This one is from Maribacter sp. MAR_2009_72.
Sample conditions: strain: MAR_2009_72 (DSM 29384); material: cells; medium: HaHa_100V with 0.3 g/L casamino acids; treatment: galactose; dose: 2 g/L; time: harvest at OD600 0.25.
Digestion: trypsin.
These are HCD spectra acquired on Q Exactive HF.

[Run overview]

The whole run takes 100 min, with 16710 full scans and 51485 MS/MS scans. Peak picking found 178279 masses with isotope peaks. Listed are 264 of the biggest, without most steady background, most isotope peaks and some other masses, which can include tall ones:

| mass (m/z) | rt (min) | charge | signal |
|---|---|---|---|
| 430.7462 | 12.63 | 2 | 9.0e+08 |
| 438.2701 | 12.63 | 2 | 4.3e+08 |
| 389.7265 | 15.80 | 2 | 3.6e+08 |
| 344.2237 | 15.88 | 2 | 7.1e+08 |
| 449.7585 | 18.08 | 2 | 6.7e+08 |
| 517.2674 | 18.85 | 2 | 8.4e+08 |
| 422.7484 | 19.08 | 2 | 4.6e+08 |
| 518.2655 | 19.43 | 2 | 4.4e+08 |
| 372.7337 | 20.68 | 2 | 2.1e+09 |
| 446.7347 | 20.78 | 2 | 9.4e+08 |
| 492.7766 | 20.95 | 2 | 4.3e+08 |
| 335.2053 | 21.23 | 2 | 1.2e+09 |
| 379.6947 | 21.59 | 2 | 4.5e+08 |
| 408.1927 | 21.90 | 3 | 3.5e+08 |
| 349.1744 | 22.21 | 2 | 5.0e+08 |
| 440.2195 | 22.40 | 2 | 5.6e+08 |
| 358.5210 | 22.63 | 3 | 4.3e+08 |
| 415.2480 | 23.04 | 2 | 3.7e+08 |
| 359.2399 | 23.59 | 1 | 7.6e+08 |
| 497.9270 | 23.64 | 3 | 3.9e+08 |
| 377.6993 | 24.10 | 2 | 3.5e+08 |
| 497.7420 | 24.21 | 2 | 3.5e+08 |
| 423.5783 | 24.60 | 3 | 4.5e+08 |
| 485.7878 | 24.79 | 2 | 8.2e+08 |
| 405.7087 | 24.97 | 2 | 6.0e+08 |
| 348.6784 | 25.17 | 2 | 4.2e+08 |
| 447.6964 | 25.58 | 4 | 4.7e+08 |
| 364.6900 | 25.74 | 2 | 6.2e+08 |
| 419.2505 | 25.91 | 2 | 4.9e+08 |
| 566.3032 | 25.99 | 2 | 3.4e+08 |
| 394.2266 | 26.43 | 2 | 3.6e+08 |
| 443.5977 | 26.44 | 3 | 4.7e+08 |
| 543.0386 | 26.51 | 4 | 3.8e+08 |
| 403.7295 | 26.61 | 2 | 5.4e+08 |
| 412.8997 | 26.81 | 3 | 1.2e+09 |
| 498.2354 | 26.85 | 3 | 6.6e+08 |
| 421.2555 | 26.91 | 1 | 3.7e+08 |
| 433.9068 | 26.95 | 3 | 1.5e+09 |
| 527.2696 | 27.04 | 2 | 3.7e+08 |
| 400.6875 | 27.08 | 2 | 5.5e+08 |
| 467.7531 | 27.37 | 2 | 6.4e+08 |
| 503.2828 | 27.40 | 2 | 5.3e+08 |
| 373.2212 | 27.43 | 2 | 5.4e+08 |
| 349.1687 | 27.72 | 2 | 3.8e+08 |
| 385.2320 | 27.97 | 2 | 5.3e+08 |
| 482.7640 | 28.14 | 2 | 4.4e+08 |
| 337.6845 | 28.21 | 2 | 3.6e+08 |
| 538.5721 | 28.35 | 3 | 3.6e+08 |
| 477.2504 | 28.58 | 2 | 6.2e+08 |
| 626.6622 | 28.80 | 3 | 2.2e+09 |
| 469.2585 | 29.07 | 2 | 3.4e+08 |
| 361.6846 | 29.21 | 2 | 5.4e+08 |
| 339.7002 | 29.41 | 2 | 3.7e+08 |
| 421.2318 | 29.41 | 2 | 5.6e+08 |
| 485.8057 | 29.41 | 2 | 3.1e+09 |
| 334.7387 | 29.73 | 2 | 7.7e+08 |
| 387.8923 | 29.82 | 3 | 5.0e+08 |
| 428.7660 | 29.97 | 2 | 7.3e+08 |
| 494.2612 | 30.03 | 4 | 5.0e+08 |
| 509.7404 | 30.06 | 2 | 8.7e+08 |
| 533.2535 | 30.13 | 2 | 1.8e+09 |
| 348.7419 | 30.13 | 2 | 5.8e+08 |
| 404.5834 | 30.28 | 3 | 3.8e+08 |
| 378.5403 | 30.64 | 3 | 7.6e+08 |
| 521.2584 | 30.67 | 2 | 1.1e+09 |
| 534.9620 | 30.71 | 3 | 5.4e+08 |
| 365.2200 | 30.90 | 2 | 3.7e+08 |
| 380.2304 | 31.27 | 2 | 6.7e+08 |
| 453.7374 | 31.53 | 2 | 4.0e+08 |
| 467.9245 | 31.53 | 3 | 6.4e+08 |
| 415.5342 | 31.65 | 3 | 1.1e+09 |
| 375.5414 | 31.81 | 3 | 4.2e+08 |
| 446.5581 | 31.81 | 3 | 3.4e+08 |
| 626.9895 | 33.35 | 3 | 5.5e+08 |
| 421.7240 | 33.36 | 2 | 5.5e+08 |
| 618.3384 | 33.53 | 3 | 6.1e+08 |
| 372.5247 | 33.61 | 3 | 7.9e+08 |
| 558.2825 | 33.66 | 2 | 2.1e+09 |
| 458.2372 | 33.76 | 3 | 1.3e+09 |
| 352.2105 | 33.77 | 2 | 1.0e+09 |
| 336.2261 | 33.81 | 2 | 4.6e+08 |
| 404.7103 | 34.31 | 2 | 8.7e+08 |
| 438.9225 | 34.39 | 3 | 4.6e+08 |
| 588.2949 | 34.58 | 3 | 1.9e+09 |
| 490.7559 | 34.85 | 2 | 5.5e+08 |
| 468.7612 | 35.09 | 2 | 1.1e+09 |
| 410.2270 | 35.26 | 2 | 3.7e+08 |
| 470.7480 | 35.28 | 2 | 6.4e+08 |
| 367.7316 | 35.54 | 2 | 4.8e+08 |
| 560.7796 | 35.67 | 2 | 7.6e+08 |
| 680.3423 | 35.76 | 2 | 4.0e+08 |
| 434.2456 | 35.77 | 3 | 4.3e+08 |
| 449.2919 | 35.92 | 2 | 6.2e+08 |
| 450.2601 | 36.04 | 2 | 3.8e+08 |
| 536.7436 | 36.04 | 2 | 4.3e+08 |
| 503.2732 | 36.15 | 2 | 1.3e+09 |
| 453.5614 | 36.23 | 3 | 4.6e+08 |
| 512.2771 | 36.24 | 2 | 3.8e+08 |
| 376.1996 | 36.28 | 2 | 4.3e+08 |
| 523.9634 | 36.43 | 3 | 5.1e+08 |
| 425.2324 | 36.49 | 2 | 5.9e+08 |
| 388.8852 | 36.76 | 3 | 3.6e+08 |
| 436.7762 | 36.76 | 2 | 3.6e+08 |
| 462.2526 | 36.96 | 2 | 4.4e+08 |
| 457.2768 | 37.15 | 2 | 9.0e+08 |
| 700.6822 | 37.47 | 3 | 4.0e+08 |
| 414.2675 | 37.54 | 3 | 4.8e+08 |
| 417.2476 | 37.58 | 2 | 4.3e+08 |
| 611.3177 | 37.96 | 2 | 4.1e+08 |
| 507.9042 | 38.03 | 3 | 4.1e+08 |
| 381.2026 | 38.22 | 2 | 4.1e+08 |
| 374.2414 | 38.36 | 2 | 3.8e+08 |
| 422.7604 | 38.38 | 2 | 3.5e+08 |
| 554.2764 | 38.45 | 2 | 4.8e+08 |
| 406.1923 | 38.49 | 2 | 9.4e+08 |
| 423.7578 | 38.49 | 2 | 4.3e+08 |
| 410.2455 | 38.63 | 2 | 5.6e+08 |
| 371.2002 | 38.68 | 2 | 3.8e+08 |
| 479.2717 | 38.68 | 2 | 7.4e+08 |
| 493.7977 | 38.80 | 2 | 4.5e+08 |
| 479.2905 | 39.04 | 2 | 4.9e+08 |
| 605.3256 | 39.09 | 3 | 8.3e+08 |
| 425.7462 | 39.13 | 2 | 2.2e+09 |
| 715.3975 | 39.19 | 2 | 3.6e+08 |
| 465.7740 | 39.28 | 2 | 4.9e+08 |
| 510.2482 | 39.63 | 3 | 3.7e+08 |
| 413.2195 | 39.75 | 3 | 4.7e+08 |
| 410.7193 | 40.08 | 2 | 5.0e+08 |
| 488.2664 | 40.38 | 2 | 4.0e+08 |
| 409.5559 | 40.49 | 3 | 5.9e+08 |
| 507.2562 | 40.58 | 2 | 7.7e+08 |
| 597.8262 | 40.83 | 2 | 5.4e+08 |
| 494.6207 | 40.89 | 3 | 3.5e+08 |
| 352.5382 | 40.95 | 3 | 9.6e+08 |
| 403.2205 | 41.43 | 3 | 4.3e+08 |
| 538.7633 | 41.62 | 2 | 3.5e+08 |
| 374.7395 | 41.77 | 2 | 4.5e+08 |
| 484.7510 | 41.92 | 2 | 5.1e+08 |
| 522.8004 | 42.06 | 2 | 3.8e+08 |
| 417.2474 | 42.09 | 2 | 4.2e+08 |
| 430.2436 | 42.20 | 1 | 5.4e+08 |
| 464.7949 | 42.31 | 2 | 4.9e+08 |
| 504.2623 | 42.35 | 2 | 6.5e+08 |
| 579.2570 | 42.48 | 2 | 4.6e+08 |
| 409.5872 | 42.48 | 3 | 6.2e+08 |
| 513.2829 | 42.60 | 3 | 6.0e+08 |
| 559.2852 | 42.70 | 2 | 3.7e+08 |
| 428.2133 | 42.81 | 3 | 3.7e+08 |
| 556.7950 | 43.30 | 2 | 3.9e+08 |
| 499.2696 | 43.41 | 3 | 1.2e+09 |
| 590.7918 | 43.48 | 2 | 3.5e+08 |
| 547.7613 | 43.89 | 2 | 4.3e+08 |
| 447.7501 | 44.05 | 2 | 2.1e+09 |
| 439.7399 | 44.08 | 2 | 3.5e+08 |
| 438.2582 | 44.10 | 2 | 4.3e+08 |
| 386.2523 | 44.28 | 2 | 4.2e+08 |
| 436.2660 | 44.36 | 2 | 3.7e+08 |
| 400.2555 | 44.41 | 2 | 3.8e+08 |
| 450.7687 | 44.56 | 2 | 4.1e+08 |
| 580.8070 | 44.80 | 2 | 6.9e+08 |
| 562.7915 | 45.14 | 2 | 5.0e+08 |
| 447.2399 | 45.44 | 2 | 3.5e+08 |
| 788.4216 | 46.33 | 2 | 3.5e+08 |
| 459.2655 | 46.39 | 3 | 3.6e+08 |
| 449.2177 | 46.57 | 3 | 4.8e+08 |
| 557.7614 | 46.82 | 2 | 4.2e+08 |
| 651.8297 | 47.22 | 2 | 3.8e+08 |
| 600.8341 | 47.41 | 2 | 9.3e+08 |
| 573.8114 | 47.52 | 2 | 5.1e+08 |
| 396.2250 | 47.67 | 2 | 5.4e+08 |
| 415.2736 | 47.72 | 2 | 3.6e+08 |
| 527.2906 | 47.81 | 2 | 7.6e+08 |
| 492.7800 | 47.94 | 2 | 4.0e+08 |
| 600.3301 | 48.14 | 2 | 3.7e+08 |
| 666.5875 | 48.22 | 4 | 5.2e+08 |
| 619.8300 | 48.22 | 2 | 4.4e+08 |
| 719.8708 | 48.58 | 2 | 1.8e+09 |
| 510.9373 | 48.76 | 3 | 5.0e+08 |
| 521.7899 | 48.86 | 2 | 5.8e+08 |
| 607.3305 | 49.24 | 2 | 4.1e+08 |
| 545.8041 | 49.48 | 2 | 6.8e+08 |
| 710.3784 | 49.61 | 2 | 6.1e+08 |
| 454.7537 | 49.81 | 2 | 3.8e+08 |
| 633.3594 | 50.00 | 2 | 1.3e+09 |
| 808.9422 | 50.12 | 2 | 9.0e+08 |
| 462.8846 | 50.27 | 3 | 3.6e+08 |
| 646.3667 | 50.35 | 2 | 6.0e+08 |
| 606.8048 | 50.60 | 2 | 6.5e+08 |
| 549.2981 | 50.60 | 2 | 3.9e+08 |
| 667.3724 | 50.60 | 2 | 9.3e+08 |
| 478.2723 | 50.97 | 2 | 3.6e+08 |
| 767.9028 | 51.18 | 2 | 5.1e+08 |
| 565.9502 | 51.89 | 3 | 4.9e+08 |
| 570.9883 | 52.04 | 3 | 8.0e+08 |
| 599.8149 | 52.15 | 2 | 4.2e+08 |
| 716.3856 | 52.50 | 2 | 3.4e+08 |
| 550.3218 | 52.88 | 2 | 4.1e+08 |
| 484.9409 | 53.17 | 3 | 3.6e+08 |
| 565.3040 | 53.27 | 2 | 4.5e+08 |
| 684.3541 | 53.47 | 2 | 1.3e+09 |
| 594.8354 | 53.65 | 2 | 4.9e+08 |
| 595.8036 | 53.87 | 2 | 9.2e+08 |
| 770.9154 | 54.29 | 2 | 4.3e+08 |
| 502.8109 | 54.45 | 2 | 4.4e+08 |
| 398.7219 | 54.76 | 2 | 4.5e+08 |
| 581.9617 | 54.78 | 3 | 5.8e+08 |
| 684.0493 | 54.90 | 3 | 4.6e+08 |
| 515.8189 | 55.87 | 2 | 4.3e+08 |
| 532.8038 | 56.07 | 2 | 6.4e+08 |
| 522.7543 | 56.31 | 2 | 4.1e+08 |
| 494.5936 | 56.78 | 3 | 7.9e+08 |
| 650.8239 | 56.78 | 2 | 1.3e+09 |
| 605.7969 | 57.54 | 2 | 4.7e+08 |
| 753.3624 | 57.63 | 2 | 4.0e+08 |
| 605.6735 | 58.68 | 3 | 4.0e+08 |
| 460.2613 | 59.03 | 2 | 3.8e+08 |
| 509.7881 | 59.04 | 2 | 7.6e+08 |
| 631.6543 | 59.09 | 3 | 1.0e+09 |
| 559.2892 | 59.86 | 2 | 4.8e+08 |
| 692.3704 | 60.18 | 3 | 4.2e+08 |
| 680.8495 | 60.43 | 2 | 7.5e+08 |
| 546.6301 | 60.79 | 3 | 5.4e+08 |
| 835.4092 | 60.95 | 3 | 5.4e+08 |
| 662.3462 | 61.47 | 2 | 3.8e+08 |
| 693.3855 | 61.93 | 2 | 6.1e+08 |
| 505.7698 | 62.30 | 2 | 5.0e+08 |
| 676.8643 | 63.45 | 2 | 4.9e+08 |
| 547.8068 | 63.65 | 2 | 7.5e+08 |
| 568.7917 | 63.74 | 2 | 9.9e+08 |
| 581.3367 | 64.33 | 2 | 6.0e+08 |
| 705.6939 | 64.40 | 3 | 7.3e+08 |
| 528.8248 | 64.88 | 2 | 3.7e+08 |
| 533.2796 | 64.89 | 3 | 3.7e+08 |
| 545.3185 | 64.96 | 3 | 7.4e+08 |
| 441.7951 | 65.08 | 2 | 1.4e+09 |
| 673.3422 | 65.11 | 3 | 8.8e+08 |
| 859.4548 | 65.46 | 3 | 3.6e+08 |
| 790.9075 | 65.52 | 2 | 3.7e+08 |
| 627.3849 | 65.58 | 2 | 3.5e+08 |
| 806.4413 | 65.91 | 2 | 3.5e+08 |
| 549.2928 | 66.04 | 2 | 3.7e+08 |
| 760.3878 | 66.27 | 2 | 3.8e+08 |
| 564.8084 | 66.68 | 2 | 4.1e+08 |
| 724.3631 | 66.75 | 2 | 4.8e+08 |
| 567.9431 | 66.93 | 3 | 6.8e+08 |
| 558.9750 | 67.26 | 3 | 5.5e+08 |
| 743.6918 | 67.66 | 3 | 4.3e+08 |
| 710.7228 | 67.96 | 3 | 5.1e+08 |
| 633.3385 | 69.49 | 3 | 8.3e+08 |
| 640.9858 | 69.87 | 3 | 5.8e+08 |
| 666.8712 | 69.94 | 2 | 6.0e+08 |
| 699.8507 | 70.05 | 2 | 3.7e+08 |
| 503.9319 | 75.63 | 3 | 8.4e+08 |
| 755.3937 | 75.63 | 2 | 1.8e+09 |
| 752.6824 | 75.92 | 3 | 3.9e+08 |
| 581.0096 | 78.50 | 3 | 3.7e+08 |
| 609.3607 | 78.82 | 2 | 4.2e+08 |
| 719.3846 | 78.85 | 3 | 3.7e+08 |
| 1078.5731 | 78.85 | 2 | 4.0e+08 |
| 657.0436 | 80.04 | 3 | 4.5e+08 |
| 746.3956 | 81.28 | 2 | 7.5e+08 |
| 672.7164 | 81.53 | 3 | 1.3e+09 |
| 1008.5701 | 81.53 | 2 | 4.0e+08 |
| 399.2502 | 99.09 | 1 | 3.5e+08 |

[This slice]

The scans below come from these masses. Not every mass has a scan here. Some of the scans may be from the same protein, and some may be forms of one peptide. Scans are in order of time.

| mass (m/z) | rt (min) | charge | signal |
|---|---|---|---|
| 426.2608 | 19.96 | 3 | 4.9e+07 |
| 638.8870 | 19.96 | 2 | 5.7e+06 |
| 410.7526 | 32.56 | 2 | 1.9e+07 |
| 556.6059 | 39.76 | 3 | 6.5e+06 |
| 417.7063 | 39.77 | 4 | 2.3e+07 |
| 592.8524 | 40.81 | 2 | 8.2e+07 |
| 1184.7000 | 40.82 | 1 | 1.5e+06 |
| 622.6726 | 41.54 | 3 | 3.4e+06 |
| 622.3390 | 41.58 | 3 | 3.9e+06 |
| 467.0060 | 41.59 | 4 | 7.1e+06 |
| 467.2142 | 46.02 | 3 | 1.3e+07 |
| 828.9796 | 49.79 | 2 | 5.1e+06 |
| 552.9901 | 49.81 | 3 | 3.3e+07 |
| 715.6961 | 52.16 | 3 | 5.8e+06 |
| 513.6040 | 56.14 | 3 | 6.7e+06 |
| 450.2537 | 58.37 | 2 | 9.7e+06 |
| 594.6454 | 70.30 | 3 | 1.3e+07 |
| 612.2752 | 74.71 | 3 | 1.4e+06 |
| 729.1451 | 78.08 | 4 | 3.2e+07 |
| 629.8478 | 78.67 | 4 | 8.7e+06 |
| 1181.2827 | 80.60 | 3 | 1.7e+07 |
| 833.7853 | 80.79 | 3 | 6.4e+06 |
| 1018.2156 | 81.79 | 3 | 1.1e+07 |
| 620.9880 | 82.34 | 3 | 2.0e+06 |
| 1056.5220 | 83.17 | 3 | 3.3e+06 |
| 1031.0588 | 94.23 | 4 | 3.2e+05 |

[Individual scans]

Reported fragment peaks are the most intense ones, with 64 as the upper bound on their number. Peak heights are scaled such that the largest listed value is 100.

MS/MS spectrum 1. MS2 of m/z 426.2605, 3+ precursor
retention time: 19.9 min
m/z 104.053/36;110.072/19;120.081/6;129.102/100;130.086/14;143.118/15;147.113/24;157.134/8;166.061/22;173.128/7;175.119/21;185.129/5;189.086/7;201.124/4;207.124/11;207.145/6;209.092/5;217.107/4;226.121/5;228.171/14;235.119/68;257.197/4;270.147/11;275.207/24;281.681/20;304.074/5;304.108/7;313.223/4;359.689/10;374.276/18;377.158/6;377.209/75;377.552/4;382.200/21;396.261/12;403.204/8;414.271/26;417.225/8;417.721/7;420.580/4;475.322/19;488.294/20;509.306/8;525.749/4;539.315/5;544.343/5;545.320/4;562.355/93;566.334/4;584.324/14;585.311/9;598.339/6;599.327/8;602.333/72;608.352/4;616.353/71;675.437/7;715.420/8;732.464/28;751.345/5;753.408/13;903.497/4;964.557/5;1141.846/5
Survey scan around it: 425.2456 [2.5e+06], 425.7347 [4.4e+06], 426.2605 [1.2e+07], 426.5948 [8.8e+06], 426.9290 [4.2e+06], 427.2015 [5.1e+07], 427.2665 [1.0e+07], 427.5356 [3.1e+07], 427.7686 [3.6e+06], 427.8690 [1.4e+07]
Putative IDs: {"KAITMGISTVKK": "secure, 99%"}
Assignments:
104.053	immonium M
129.102	y1-H2O
130.086	y1-NH3
147.113	y1
157.134	int AI-CO
173.128	int IS-CO
185.129	int AI
189.086	int ST
201.124	int IS
228.171	int VK
257.197	y2-H2O
275.207	y2
281.681	y5(2+)
313.223	b3
374.276	y3
396.261	b4-H2O
403.204	int ITMG
414.271	b4
420.580	parent-NH3(3+)
475.322	y4
539.315	y10(2+)
544.343	y5-H2O
562.355	y5
584.324	b6-H2O
585.311	b6-NH3
602.333	b6
675.437	y6
715.420	b7
732.464	y7
903.497	b9
964.557	y9

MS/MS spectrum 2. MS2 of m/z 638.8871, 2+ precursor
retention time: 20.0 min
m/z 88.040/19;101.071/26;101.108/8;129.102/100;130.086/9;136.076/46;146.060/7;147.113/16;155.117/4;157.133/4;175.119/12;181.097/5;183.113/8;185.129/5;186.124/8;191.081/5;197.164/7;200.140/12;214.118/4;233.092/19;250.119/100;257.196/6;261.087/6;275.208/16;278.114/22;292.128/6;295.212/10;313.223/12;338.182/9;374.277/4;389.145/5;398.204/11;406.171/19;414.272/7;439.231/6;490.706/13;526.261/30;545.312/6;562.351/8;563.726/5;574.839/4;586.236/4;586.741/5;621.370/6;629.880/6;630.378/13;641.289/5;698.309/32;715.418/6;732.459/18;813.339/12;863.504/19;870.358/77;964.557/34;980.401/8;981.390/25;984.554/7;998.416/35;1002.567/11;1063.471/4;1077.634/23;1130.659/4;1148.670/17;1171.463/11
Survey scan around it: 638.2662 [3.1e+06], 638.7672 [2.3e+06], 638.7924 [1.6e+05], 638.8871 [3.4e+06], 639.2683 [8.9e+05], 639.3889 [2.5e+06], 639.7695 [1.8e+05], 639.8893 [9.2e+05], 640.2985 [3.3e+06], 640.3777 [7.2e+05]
The same neutral mass as scan 1, at another charge and at about the same time. Recurring here: that scan's b4, b7, y1, y2, y3, y5, y7 and y9.
Putative IDs: {"KAITMGISTVKK": "secure, 99%"}
Assignments:
101.108	a1
129.102	y1-H2O
130.086	y1-NH3
147.113	y1
183.113	b2-NH3
200.140	b2
257.196	y2-H2O
275.208	y2
295.212	b3-H2O
313.223	b3
374.277	y3
414.272	b4
545.312	b5
562.351	y5
574.839	y11(2+)
629.880	parent-H2O(2+)
630.378	parent-NH3(2+)
715.418	b7
732.459	y7
863.504	y8
964.557	y9
984.554	b10-H2O
1002.567	b10
1077.634	y10
1130.659	b11
1148.670	y11
Probable co-eluting peptide: NYQGDGDSTYR, charge 2, m/z 638.27; its peaks: y1 175.119, b2 278.114, y2 338.182, b3 406.171, y3 439.231, y4 526.261, y5 641.289, y6 698.309, y7 813.339, y8 870.358, y9 998.416

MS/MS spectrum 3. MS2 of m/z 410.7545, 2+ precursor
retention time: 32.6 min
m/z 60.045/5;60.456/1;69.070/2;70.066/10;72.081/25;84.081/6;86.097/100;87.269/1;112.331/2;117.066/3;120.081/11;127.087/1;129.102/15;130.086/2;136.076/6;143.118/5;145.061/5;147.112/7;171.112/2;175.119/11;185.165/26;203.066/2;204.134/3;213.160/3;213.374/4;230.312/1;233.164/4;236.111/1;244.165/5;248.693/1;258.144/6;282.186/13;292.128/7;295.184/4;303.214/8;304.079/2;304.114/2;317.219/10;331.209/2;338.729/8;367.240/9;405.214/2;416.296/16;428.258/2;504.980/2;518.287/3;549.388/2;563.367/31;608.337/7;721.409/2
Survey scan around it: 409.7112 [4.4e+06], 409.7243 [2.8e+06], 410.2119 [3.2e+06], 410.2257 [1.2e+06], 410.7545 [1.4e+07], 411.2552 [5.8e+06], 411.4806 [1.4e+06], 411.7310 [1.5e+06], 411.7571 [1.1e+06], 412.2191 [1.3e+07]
Putative IDs: {"SVAFLKR": "probable, 95%"}
Assignments:
60.045	a1
72.081	immonium V
84.081	immonium K-NH3
86.097	immonium L/I
120.081	immonium F
143.118	int VA-CO
171.112	int VA
175.119	y1
258.144	b3
282.186	y4(2+)
303.214	y2
367.240	y6(2+)
405.214	b4
416.296	y3
563.367	y4

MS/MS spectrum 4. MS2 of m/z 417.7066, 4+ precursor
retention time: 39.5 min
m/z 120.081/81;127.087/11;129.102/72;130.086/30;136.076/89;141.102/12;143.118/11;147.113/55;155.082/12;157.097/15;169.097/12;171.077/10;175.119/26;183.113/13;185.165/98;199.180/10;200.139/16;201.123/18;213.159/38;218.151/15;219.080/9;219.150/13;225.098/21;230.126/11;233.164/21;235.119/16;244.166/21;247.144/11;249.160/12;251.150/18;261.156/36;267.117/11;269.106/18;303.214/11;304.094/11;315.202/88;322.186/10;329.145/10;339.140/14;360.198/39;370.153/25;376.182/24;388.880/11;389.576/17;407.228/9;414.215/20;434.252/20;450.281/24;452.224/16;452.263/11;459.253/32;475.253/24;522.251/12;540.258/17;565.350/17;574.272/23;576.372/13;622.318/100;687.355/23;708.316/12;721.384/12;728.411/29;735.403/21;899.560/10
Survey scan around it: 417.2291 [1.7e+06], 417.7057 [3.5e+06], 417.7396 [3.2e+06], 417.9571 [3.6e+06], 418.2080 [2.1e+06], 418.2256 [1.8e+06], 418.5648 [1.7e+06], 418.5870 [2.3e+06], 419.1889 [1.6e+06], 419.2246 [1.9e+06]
Putative IDs: {"TMHLGPGDMYLHPAK": "secure, 99%"}
Assignments:
129.102	y1-H2O
130.086	y1-NH3
136.076	immonium Y
147.113	y1
200.139	y2-H2O
201.123	y2-NH3
218.151	y2
304.094	int GDM
315.202	y3
370.153	b3
414.215	int YLH
434.252	y4-H2O
452.263	y4
522.251	b5-H2O
540.258	b5
565.350	y5
728.411	y6

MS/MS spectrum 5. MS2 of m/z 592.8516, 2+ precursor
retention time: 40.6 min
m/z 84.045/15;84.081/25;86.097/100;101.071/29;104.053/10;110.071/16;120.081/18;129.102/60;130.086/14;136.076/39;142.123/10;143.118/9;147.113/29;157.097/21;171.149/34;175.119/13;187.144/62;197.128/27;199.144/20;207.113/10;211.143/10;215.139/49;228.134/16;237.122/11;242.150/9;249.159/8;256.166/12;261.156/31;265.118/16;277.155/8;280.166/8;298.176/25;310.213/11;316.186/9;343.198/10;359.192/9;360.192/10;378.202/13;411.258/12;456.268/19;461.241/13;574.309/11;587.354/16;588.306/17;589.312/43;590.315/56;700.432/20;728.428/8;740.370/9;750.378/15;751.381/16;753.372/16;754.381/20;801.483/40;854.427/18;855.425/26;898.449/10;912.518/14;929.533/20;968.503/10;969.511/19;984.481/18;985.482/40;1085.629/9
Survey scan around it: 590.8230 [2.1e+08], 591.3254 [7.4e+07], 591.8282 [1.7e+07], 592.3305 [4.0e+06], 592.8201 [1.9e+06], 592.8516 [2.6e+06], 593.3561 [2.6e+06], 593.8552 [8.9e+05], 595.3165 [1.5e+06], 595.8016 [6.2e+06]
Putative IDs: {"VGVQTINLVNK": "secure, 99%"}
Assignments:
84.045	immonium Q-NH3
84.081	immonium K-NH3
86.097	immonium L/I
101.071	immonium Q
129.102	a2
130.086	y1-NH3
147.113	y1
157.097	b2
256.166	b3
261.156	y2
343.198	y3-NH3
456.268	y8-H2O(2+)
587.354	y5
700.432	y6
801.483	y7
912.518	y8-NH3
929.533	y8
1085.629	y10

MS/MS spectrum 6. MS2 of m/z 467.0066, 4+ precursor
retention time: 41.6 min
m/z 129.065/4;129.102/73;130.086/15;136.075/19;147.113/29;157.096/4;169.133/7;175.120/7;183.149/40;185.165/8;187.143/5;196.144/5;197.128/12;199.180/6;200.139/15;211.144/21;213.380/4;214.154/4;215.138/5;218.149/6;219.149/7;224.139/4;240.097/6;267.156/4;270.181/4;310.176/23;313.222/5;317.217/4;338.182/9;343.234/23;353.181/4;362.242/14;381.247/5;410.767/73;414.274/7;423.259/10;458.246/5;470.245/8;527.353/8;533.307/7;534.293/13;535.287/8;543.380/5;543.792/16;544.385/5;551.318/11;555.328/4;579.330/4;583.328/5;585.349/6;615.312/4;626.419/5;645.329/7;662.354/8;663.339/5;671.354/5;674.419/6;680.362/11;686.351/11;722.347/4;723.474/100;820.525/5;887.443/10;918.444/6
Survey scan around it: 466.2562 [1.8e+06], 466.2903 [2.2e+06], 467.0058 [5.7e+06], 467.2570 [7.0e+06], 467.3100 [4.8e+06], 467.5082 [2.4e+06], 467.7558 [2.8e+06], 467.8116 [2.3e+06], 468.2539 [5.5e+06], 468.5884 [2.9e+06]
Putative IDs: {"AKLSNDKLTDVEQLYK": "secure, 99%"}
Assignments:
129.102	y1-H2O
130.086	y1-NH3
136.075	immonium Y
147.113	y1
200.139	b2
310.176	y2
313.222	b3
343.234	int KLT
423.259	y3
533.307	y4-H2O
534.293	y4-NH3
543.792	b10(2+)
551.318	y4
662.354	y5-H2O
663.339	y5-NH3
680.362	y5

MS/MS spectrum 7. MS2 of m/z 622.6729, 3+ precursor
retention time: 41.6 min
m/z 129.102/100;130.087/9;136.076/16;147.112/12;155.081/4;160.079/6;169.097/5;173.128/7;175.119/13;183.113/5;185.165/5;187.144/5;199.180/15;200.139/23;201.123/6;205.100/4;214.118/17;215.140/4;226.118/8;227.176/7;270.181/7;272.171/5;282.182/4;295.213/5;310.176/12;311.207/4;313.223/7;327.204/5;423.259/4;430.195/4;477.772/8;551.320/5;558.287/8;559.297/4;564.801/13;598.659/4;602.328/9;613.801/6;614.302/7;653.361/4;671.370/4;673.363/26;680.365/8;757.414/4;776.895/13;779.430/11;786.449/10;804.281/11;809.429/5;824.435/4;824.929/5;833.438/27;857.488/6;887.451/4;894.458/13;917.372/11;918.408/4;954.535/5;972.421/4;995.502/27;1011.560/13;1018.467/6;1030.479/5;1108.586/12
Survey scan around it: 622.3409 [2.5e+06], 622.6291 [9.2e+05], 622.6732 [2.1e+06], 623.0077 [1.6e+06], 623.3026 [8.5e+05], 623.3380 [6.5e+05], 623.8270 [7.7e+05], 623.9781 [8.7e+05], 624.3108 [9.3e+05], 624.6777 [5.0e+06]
Putative IDs: {"AKLSNDKLTDVEQLYK with an M+1 precursor": "secure, 99%"}
Assignments:
129.102	y1-H2O
130.087	y1-NH3
136.076	immonium Y
147.112	y1
183.113	b2-NH3
200.139	b2
295.213	b3-H2O
310.176	y2
313.223	b3
423.259	y3
430.195	int LSND
551.320	y4
598.659	y15(3+)
680.365	y5
757.414	b7
776.895	y13(2+)
779.430	y6
824.435	y14-H2O(2+)
824.929	y14-NH3(2+)
833.438	y14(2+)
894.458	y7
995.502	y8
1108.586	y9

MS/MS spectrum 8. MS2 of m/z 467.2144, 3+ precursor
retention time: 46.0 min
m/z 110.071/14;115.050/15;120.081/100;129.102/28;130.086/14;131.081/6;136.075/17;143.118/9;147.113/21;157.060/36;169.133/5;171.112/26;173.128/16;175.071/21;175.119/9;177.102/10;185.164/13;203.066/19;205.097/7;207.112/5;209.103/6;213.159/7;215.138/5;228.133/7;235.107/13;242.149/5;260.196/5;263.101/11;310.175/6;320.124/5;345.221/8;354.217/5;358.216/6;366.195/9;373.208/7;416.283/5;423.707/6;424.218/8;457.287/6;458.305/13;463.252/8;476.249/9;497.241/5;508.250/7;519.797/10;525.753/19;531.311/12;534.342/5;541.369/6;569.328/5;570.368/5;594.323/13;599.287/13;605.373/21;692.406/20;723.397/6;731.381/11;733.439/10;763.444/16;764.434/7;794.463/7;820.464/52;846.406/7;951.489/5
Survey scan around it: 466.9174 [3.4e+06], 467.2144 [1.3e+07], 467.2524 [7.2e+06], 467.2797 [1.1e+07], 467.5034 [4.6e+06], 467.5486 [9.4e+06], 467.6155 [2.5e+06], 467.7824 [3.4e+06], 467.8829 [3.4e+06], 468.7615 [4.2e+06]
Putative IDs: {"SDFGFDHGINYK": "secure, 99%"}
Assignments:
110.071	immonium H
120.081	immonium F
129.102	y1-H2O
130.086	y1-NH3
136.075	immonium Y
147.113	y1
175.071	a2
203.066	b2
310.175	y2
320.124	int DFG
366.195	y6(2+)
423.707	y7(2+)
424.218	y3
497.241	y8(2+)
525.753	y9(2+)
594.323	y5
599.287	y10(2+)
731.381	y6
846.406	y7
Probable co-eluting peptide: IGASFLVAR, charge 2, m/z 467.28; its peaks: b2 171.112, y1 175.119, b3 242.149, y3 345.221, y4 458.305, b5 476.249, y5 605.373, y6 692.406, y7 763.444, y8 820.464

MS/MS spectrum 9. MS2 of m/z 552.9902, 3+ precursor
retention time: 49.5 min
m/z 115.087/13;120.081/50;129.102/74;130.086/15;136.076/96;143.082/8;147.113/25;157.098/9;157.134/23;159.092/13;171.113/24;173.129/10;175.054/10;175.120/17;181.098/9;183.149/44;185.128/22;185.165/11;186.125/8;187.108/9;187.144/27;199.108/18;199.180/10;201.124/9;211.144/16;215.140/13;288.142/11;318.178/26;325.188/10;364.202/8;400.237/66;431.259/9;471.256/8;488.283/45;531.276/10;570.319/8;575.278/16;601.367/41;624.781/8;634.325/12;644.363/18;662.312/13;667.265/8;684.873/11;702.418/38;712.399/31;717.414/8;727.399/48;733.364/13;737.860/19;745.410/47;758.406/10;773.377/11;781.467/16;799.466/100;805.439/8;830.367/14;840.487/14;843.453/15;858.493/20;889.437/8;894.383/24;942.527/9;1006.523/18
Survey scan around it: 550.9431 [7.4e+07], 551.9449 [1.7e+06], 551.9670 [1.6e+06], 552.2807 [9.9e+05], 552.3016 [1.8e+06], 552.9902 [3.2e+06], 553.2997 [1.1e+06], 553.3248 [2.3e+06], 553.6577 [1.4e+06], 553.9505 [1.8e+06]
Putative IDs: {"KVSESLTIPTIGIGGGK": "secure, 99%"}
Assignments:
129.102	y1-H2O
130.086	y1-NH3
147.113	y1
171.113	int IG
173.129	int SL-CO
181.098	int PT-H2O
186.125	y2-H2O
187.108	y2-NH3
187.144	int LT-CO
199.108	int PT
201.124	int SL
211.144	b2-NH3
215.140	int LT
318.178	y4
364.202	b7-H2O(2+)
400.237	y9(2+)
431.259	y5
471.256	y6-NH3
488.283	y6
531.276	b5
601.367	y7
644.363	b6
702.418	y8
717.414	a7
727.399	b7-H2O
745.410	b7
799.466	y9
840.487	b8-H2O
858.493	b8

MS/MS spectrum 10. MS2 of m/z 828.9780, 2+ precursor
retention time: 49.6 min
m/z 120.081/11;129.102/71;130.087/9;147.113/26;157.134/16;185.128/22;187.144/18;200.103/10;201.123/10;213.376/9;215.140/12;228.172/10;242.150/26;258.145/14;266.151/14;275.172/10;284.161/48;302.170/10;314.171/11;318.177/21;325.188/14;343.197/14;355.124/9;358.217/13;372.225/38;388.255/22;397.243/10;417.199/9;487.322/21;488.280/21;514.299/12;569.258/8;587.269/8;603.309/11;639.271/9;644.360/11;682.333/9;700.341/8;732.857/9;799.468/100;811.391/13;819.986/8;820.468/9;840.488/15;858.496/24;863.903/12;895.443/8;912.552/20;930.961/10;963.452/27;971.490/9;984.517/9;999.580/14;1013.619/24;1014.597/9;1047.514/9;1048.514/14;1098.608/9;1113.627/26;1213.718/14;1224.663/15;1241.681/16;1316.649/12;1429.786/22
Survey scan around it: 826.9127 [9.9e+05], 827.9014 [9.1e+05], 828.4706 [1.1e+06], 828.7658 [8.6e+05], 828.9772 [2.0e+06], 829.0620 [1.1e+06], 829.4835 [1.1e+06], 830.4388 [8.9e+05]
Same neutral mass as scan 9, at another charge and at about the same time. Shared peaks include scan 9's b6, b8, y1, y4, y6 and y9.
Putative IDs: {"KVSESLTIPTIGIGGGK": "secure, 99%"}
Assignments:
129.102	y1-H2O
130.087	y1-NH3
147.113	y1
228.172	b2
284.161	int SLT-H2O
302.170	int SLT
318.177	y4
343.197	y8-NH3(2+)
417.199	int SESL
488.280	y6
644.360	b6
799.468	y9
819.986	parent-H2O(2+)
820.468	parent-NH3(2+)
840.488	b8-H2O
858.496	b8
912.552	y10
1213.718	y13
1429.786	y15

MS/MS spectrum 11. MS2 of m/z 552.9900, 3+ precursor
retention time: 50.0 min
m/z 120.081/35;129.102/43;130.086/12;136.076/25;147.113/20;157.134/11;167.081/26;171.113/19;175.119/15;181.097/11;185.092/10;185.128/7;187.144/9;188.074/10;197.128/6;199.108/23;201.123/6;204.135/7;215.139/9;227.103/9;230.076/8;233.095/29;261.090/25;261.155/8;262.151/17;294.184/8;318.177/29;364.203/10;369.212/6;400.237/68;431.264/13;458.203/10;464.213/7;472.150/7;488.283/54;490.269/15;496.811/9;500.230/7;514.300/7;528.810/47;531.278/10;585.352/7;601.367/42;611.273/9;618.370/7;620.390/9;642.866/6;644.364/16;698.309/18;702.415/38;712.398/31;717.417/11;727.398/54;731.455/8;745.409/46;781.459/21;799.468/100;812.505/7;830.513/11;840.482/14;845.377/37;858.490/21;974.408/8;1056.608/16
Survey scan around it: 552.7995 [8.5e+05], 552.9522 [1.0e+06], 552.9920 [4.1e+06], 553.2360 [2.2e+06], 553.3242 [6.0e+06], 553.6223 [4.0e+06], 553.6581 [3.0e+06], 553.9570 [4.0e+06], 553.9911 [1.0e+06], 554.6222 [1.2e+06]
Same precursor as scan 9. Recurring here: scan 9's y1, y4, y5, y6, y7, y8, y9 and y9(2+).
Putative IDs: {"KVSESLTIPTIGIGGGK": "secure, 99%"}
Assignments:
129.102	y1-H2O
130.086	y1-NH3
147.113	y1
171.113	int IG
181.097	int PT-H2O
187.144	int LT-CO
197.128	int LT-H2O
199.108	int PT
201.123	int SL
204.135	y2
215.139	int LT
261.155	y3
318.177	y4
364.203	b7-H2O(2+)
369.212	int PTIG
400.237	y9(2+)
431.264	y5
488.283	y6
531.278	b5
601.367	y7
644.364	b6
702.415	y8
717.417	a7
727.398	b7-H2O
745.409	b7
781.459	y9-H2O
799.468	y9
840.482	b8-H2O
858.490	b8

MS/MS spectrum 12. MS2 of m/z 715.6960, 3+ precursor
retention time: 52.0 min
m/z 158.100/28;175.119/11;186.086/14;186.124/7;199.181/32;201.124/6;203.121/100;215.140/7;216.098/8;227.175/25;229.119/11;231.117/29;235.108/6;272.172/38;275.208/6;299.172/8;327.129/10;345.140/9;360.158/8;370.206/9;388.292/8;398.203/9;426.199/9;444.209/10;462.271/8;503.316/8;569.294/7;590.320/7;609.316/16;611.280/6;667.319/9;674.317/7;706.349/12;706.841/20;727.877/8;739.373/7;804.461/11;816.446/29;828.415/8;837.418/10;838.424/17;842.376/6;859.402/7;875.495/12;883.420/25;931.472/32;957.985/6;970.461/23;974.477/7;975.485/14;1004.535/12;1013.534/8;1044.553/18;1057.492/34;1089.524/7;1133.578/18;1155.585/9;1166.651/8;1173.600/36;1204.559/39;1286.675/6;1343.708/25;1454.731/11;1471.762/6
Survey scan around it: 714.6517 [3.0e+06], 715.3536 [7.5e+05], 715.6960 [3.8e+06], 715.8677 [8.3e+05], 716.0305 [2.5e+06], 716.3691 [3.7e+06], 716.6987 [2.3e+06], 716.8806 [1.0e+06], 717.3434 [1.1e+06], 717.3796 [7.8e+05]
Putative IDs: {"MVETNVQGIEIDTPDDLKK": "secure, 99%"}
Assignments:
203.121	a2
231.117	b2
275.208	y2
299.172	int QGI
327.129	int ETN-H2O
345.140	int ETN
360.158	b3
388.292	y3
444.209	int VETN
503.316	y4
569.294	int PDDLK
674.317	b6
727.877	y13-NH3(2+)
816.446	y7
842.376	b8-NH3
859.402	b8
931.472	y8
957.985	y17(2+)
1044.553	y9
1155.585	y10-H2O
1173.600	y10
1286.675	y11
1343.708	y12
1454.731	y13-NH3
1471.762	y13
Probable co-eluting peptide: LLFSSGSYNVTSR, charge 2, m/z 715.87; its peaks: y1 175.119, b2 227.175, y6 739.373, y8 883.420, y9 970.461, y10 1057.492, y11 1204.559

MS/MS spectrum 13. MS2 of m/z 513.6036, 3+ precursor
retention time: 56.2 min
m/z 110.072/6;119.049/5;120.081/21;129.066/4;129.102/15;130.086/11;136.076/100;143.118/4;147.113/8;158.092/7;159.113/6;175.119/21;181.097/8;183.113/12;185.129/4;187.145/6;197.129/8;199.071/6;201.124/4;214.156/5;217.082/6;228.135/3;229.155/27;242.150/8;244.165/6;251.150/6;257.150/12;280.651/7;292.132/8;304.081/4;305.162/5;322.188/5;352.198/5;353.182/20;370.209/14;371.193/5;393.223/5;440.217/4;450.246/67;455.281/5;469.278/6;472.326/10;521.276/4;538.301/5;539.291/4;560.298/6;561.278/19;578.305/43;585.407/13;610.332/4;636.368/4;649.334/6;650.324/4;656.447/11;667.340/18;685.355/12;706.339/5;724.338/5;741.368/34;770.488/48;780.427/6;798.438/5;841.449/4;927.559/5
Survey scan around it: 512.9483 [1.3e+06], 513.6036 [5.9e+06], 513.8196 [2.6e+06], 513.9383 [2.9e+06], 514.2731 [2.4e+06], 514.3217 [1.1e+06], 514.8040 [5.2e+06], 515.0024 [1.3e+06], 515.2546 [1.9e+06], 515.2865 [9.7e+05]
Putative IDs: {"NIEKALEMYKSGR": "uncertain, 40%"}
Assignments:
136.076	immonium Y
158.092	y1-NH3
175.119	y1
228.135	b2
371.193	y6(2+)
538.301	b5-H2O
610.332	y5
741.368	y6
780.427	b7-H2O
798.438	b7

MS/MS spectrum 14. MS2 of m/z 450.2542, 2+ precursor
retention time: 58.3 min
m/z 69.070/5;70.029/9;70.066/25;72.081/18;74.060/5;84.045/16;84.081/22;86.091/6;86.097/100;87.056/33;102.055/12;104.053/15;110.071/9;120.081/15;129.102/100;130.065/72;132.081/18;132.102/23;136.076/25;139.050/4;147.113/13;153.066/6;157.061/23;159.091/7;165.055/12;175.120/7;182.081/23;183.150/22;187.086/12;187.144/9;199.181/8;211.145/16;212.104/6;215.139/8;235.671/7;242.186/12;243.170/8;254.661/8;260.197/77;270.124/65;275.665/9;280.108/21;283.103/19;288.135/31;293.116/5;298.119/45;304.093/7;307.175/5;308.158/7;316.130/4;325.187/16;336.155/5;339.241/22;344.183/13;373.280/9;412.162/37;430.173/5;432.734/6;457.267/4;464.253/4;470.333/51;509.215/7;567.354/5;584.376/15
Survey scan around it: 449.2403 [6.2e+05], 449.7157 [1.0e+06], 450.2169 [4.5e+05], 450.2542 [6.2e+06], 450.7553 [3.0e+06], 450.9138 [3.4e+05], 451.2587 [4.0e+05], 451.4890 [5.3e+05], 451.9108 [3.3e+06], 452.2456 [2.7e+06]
Putative IDs: {"EWNPLKI": "secure, 99%"}
Assignments:
70.066	immonium P
84.045	immonium E-H2O
84.081	immonium K-NH3
86.097	immonium L/I
87.056	immonium N
102.055	a1
132.102	y1
159.091	immonium W
235.671	y4(2+)
242.186	y2-H2O
243.170	y2-NH3
260.197	y2
288.135	a2
298.119	b2-H2O
316.130	b2
325.187	int NPL
339.241	int PLK
373.280	y3
412.162	b3-H2O
430.173	b3
470.333	y4
509.215	b4-H2O
567.354	y5-NH3
584.376	y5

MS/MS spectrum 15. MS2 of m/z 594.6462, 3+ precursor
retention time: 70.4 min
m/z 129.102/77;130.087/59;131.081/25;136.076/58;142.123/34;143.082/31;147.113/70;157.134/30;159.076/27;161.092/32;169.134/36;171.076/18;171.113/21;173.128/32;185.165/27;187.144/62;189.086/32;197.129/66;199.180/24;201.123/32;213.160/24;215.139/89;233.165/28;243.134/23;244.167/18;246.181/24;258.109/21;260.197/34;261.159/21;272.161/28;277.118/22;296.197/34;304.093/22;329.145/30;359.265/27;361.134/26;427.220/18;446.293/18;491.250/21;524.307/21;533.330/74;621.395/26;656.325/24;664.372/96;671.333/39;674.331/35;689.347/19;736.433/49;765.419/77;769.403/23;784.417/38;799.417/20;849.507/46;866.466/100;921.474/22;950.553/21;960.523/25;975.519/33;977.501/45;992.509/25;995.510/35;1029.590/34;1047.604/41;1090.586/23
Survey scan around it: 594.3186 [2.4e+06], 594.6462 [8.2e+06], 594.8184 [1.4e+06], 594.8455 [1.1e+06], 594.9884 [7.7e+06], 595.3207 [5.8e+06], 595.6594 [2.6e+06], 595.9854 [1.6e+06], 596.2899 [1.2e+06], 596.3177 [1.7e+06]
Putative IDs: {"LTVSASDLETTMSSVIK": "secure, 99%"}
Assignments:
129.102	y1-H2O
130.087	y1-NH3
131.081	int SA-CO
147.113	y1
159.076	int SA
173.128	int TV-CO
185.165	int VI-CO
187.144	a2
197.129	b2-H2O
201.123	int TV
213.160	int VI
215.139	b2
243.134	int LE
260.197	y2
296.197	b3-H2O
359.265	y3
361.134	int SASD
446.293	y4
533.330	y5
656.325	b7-H2O
664.372	y6
674.331	b7
765.419	y7
769.403	b8-H2O
866.466	y8
977.501	y9-H2O
995.510	y9
1090.586	y10-H2O
Probable co-eluting peptide: STSALFEPTLDYVIVK, charge 3, m/z 594.99; its peaks: b2 189.086, y2 246.181, y5 621.395, y7 849.507, y8 950.553, y9 1047.604

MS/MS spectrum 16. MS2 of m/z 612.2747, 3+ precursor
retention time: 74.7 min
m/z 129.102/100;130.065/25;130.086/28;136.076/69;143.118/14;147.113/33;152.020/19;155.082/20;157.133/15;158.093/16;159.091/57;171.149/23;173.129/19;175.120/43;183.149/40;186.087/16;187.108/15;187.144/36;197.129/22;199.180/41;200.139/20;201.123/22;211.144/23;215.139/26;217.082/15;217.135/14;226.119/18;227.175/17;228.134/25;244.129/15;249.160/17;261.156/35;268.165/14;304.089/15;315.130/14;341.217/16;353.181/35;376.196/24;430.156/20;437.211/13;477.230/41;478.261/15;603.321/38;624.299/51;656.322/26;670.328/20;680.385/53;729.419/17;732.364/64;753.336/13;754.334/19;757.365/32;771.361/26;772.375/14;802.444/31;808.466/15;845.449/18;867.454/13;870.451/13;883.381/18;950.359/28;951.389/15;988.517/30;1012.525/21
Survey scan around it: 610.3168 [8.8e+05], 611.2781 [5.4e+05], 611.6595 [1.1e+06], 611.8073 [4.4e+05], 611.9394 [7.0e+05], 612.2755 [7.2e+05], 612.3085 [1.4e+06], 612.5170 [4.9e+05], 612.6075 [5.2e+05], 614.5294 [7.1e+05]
Putative IDs: no confident match

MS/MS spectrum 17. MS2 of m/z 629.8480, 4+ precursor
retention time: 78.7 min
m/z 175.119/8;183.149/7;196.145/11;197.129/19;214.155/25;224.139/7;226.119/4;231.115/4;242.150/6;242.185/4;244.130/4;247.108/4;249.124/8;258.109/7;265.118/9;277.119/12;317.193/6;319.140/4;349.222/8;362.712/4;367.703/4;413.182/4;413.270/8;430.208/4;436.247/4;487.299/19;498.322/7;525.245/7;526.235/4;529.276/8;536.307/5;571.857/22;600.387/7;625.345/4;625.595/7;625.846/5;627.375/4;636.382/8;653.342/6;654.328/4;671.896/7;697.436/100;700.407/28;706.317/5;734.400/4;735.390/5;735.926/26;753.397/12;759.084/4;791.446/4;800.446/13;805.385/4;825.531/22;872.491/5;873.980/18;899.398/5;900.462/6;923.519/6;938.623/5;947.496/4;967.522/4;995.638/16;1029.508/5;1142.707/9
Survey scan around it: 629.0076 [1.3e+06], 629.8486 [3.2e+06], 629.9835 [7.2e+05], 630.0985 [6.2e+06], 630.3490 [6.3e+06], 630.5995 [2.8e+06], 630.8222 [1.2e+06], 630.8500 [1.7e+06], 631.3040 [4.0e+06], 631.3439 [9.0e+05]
Putative IDs: {"QIWDKVFEAGAEFGIKPIGLAAR": "secure, 99%"}
Assignments:
175.119	y1
214.155	a2
224.139	b2-H2O
242.150	b2
242.185	int IK
244.130	int DK
249.124	int FE-CO
258.109	int EAG
277.119	int FE
317.193	y3
349.222	y7(2+)
413.270	y8(2+)
430.208	int WDK
487.299	y5
498.322	y10(2+)
525.245	b4-H2O
526.235	b4-NH3
529.276	int WDKV
571.857	y11(2+)
600.387	y6
625.345	parent-H2O(4+)
625.595	parent-NH3(4+)
625.846	parent-NH3(4+)+i
627.375	y12-H2O(2+)
636.382	y12(2+)
653.342	b5-H2O
654.328	b5-NH3
671.896	y13(2+)
697.436	y7
700.407	y14(2+)
735.926	y15(2+)
753.397	b6-NH3
759.084	y21(3+)
791.446	y16-H2O(2+)
800.446	y16(2+)
825.531	y8
873.980	y17(2+)
900.462	b7-NH3
923.519	y18(2+)
938.623	y9
995.638	y10
1029.508	b8-NH3
1142.707	y11

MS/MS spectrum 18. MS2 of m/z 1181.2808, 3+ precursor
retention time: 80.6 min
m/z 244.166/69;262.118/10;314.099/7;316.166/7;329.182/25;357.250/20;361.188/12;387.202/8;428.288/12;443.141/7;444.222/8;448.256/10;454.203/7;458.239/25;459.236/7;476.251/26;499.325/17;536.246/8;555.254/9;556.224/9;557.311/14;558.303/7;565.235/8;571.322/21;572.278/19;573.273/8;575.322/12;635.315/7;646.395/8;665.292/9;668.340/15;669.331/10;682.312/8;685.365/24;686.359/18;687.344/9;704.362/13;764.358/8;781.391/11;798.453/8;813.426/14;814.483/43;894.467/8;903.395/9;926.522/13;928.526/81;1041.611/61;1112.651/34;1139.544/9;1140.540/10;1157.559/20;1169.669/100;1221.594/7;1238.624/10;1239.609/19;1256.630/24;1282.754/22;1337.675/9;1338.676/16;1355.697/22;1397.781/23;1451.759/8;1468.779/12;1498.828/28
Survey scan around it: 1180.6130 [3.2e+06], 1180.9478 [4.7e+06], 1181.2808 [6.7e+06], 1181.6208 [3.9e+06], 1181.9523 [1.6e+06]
Putative IDs: {"TINFVEGPNNAVVIEDESLTDLGAINPAFAALPK with an M+2 precursor": "secure, 99%"}
Assignments:
244.166	y2
262.118	int NF
316.166	int PAF
329.182	b3
357.250	y3
361.188	int NFV
387.202	int PAFA
428.288	y4
448.256	a4
458.239	b4-H2O
476.251	b4
499.325	y5
557.311	b5-H2O
571.322	int PAFAAL
575.322	b5
646.395	y6
686.359	b6-H2O
704.362	b6
814.483	y8
928.526	y9
1041.611	y10
1112.651	y11
1139.544	b11-H2O
1140.540	b11-NH3
1157.559	b11
1169.669	y12
1238.624	b12-H2O
1239.609	b12-NH3
1256.630	b12
1282.754	y13
1337.675	b13-H2O
1338.676	b13-NH3
1355.697	b13
1397.781	y14
1451.759	b14-NH3
1468.779	b14
1498.828	y15

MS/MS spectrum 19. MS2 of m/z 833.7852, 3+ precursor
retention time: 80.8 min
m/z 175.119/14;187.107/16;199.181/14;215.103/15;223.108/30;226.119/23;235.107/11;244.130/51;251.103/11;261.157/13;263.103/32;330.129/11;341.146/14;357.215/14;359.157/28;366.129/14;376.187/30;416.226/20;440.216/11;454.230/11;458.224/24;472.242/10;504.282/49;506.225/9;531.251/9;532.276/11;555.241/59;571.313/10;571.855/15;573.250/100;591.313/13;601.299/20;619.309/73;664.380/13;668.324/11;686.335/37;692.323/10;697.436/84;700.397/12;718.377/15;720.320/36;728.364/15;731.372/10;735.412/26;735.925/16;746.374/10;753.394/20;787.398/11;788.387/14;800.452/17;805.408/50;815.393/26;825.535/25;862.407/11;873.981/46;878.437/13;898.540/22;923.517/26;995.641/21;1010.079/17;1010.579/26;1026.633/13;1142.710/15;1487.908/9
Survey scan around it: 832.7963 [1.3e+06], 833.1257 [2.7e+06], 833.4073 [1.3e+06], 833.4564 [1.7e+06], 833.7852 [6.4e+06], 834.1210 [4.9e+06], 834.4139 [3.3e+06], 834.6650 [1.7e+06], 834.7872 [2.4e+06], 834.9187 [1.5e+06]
Relative to scan 17, this peptide measures about 17.03 Da lighter. Shared peaks include scan 17's y8, y10, y11, y11(2+), y15(2+), y16(2+), y17(2+) and y18(2+).
Putative IDs: {"[-17.0265]-QIWDKVFEAGAEFGIKPIGLAAR": "probable, 90%"}
Assignments:
175.119	y1
376.187	int VFE
504.282	int KVFE
571.855	y11(2+)
697.436	y7
735.925	y15(2+)
753.394	b6
800.452	y16(2+)
825.535	y8
873.981	y17(2+)
923.517	y18(2+)
995.641	y10
1142.710	y11

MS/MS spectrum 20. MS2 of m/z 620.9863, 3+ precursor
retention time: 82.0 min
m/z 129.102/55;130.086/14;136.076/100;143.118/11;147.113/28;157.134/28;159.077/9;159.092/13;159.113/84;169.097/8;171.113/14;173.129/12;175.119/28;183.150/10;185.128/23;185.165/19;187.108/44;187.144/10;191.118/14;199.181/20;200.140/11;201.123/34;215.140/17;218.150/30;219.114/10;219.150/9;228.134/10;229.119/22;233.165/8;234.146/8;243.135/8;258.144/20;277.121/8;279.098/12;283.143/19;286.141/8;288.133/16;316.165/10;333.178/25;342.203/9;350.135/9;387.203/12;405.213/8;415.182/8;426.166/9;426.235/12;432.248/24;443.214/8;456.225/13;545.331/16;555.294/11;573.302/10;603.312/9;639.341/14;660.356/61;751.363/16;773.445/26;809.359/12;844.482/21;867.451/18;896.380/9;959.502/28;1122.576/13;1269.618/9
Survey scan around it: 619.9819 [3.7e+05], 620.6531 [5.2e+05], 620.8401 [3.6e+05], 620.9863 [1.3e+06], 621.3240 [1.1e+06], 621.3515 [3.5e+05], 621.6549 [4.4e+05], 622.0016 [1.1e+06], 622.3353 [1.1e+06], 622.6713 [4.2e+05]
Putative IDs: none found

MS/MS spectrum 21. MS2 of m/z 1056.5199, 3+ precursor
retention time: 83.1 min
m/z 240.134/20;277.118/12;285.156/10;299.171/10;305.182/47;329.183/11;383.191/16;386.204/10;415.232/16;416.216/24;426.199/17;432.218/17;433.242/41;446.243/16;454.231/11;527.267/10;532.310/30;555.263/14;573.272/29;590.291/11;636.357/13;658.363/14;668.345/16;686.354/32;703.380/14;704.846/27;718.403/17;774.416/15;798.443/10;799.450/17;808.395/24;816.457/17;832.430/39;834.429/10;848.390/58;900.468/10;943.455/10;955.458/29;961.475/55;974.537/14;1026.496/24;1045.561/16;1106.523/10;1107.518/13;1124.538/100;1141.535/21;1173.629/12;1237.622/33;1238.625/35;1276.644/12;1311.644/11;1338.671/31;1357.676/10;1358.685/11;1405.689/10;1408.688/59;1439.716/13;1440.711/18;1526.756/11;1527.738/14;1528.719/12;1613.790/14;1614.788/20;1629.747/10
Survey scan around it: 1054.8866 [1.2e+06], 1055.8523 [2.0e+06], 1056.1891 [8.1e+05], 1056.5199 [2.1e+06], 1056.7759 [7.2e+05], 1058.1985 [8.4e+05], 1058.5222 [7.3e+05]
Putative IDs: {"GSLANFLITSGDVFESSTTLYENWVQGTK with an M+3 precursor": "secure, 99%"}
Assignments:
240.134	b3-H2O
277.118	int FE
285.156	int VQG
299.171	int LAN
305.182	y3
329.183	b4
386.204	int SLAN
415.232	y4-H2O
416.216	y4-NH3
426.199	b5-NH3
433.242	y4
446.243	int LANF
532.310	y5
573.272	b6-NH3
590.291	b6
686.354	b7-NH3
703.380	b7
816.457	b8
832.430	y7
961.475	y8
1106.523	y9-H2O
1107.518	y9-NH3
1124.538	y9
1237.622	y10
1238.625	y10+i
1338.671	y11
1405.689	b14-NH3
1439.716	y12
1440.711	y12+i
1526.756	y13
1613.790	y14
1614.788	y14+i

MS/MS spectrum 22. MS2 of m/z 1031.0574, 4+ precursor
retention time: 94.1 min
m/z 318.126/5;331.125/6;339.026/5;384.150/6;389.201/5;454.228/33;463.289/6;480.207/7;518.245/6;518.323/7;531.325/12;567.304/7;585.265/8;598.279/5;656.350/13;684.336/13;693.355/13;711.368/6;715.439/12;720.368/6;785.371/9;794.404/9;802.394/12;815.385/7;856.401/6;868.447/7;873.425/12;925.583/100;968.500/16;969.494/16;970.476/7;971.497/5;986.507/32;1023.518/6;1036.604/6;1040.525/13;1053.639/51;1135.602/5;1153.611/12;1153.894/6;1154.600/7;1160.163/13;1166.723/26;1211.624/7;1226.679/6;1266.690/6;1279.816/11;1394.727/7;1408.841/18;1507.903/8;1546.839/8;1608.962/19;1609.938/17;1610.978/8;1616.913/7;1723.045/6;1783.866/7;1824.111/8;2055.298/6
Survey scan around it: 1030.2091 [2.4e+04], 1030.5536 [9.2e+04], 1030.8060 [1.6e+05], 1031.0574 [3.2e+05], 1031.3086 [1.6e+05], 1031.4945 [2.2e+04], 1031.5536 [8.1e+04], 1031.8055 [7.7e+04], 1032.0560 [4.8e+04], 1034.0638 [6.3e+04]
Putative IDs: unknown

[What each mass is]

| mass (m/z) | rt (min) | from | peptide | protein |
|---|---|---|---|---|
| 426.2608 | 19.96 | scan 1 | KAITMGISTVKK | - |
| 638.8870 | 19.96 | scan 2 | KAITMGISTVKK | - |
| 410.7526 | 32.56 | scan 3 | SVAFLKR | Tetratricopeptide repeat-containing protein (A0ABY0U8B6) |
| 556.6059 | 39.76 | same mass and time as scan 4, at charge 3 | TMHLGPGDMYLHPAK | - |
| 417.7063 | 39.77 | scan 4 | TMHLGPGDMYLHPAK | - |
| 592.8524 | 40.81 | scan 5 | VGVQTINLVNK | - |
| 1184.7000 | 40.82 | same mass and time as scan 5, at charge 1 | VGVQTINLVNK | - |
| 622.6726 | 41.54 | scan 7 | AKLSNDKLTDVEQLYK with an M+1 precursor | - |
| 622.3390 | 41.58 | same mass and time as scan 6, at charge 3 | AKLSNDKLTDVEQLYK | - |
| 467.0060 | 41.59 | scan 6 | AKLSNDKLTDVEQLYK | - |
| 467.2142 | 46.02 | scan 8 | SDFGFDHGINYK | - |
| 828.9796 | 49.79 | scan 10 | KVSESLTIPTIGIGGGK | - |
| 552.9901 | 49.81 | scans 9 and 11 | KVSESLTIPTIGIGGGK | - |
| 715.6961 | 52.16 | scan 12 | MVETNVQGIEIDTPDDLKK | - |
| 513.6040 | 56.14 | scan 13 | NIEKALEMYKSGR (only a guess) | Tetratricopeptide repeat-containing protein (A0ABY0U8B6), if the peptide is right |
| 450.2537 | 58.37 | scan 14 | EWNPLKI | - |
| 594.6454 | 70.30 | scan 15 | LTVSASDLETTMSSVIK | - |
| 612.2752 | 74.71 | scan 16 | no label | - |
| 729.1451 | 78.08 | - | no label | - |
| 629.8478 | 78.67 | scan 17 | QIWDKVFEAGAEFGIKPIGLAAR | - |
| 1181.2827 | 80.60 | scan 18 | TINFVEGPNNAVVIEDESLTDLGAINPAFAALPK with an M+2 precursor | - |
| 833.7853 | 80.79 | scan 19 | [-17.0265]-QIWDKVFEAGAEFGIKPIGLAAR | - |
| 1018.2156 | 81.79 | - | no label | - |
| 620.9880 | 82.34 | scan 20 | no label | - |
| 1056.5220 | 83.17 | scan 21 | GSLANFLITSGDVFESSTTLYENWVQGTK with an M+3 precursor | - |
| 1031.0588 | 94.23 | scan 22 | no label | - |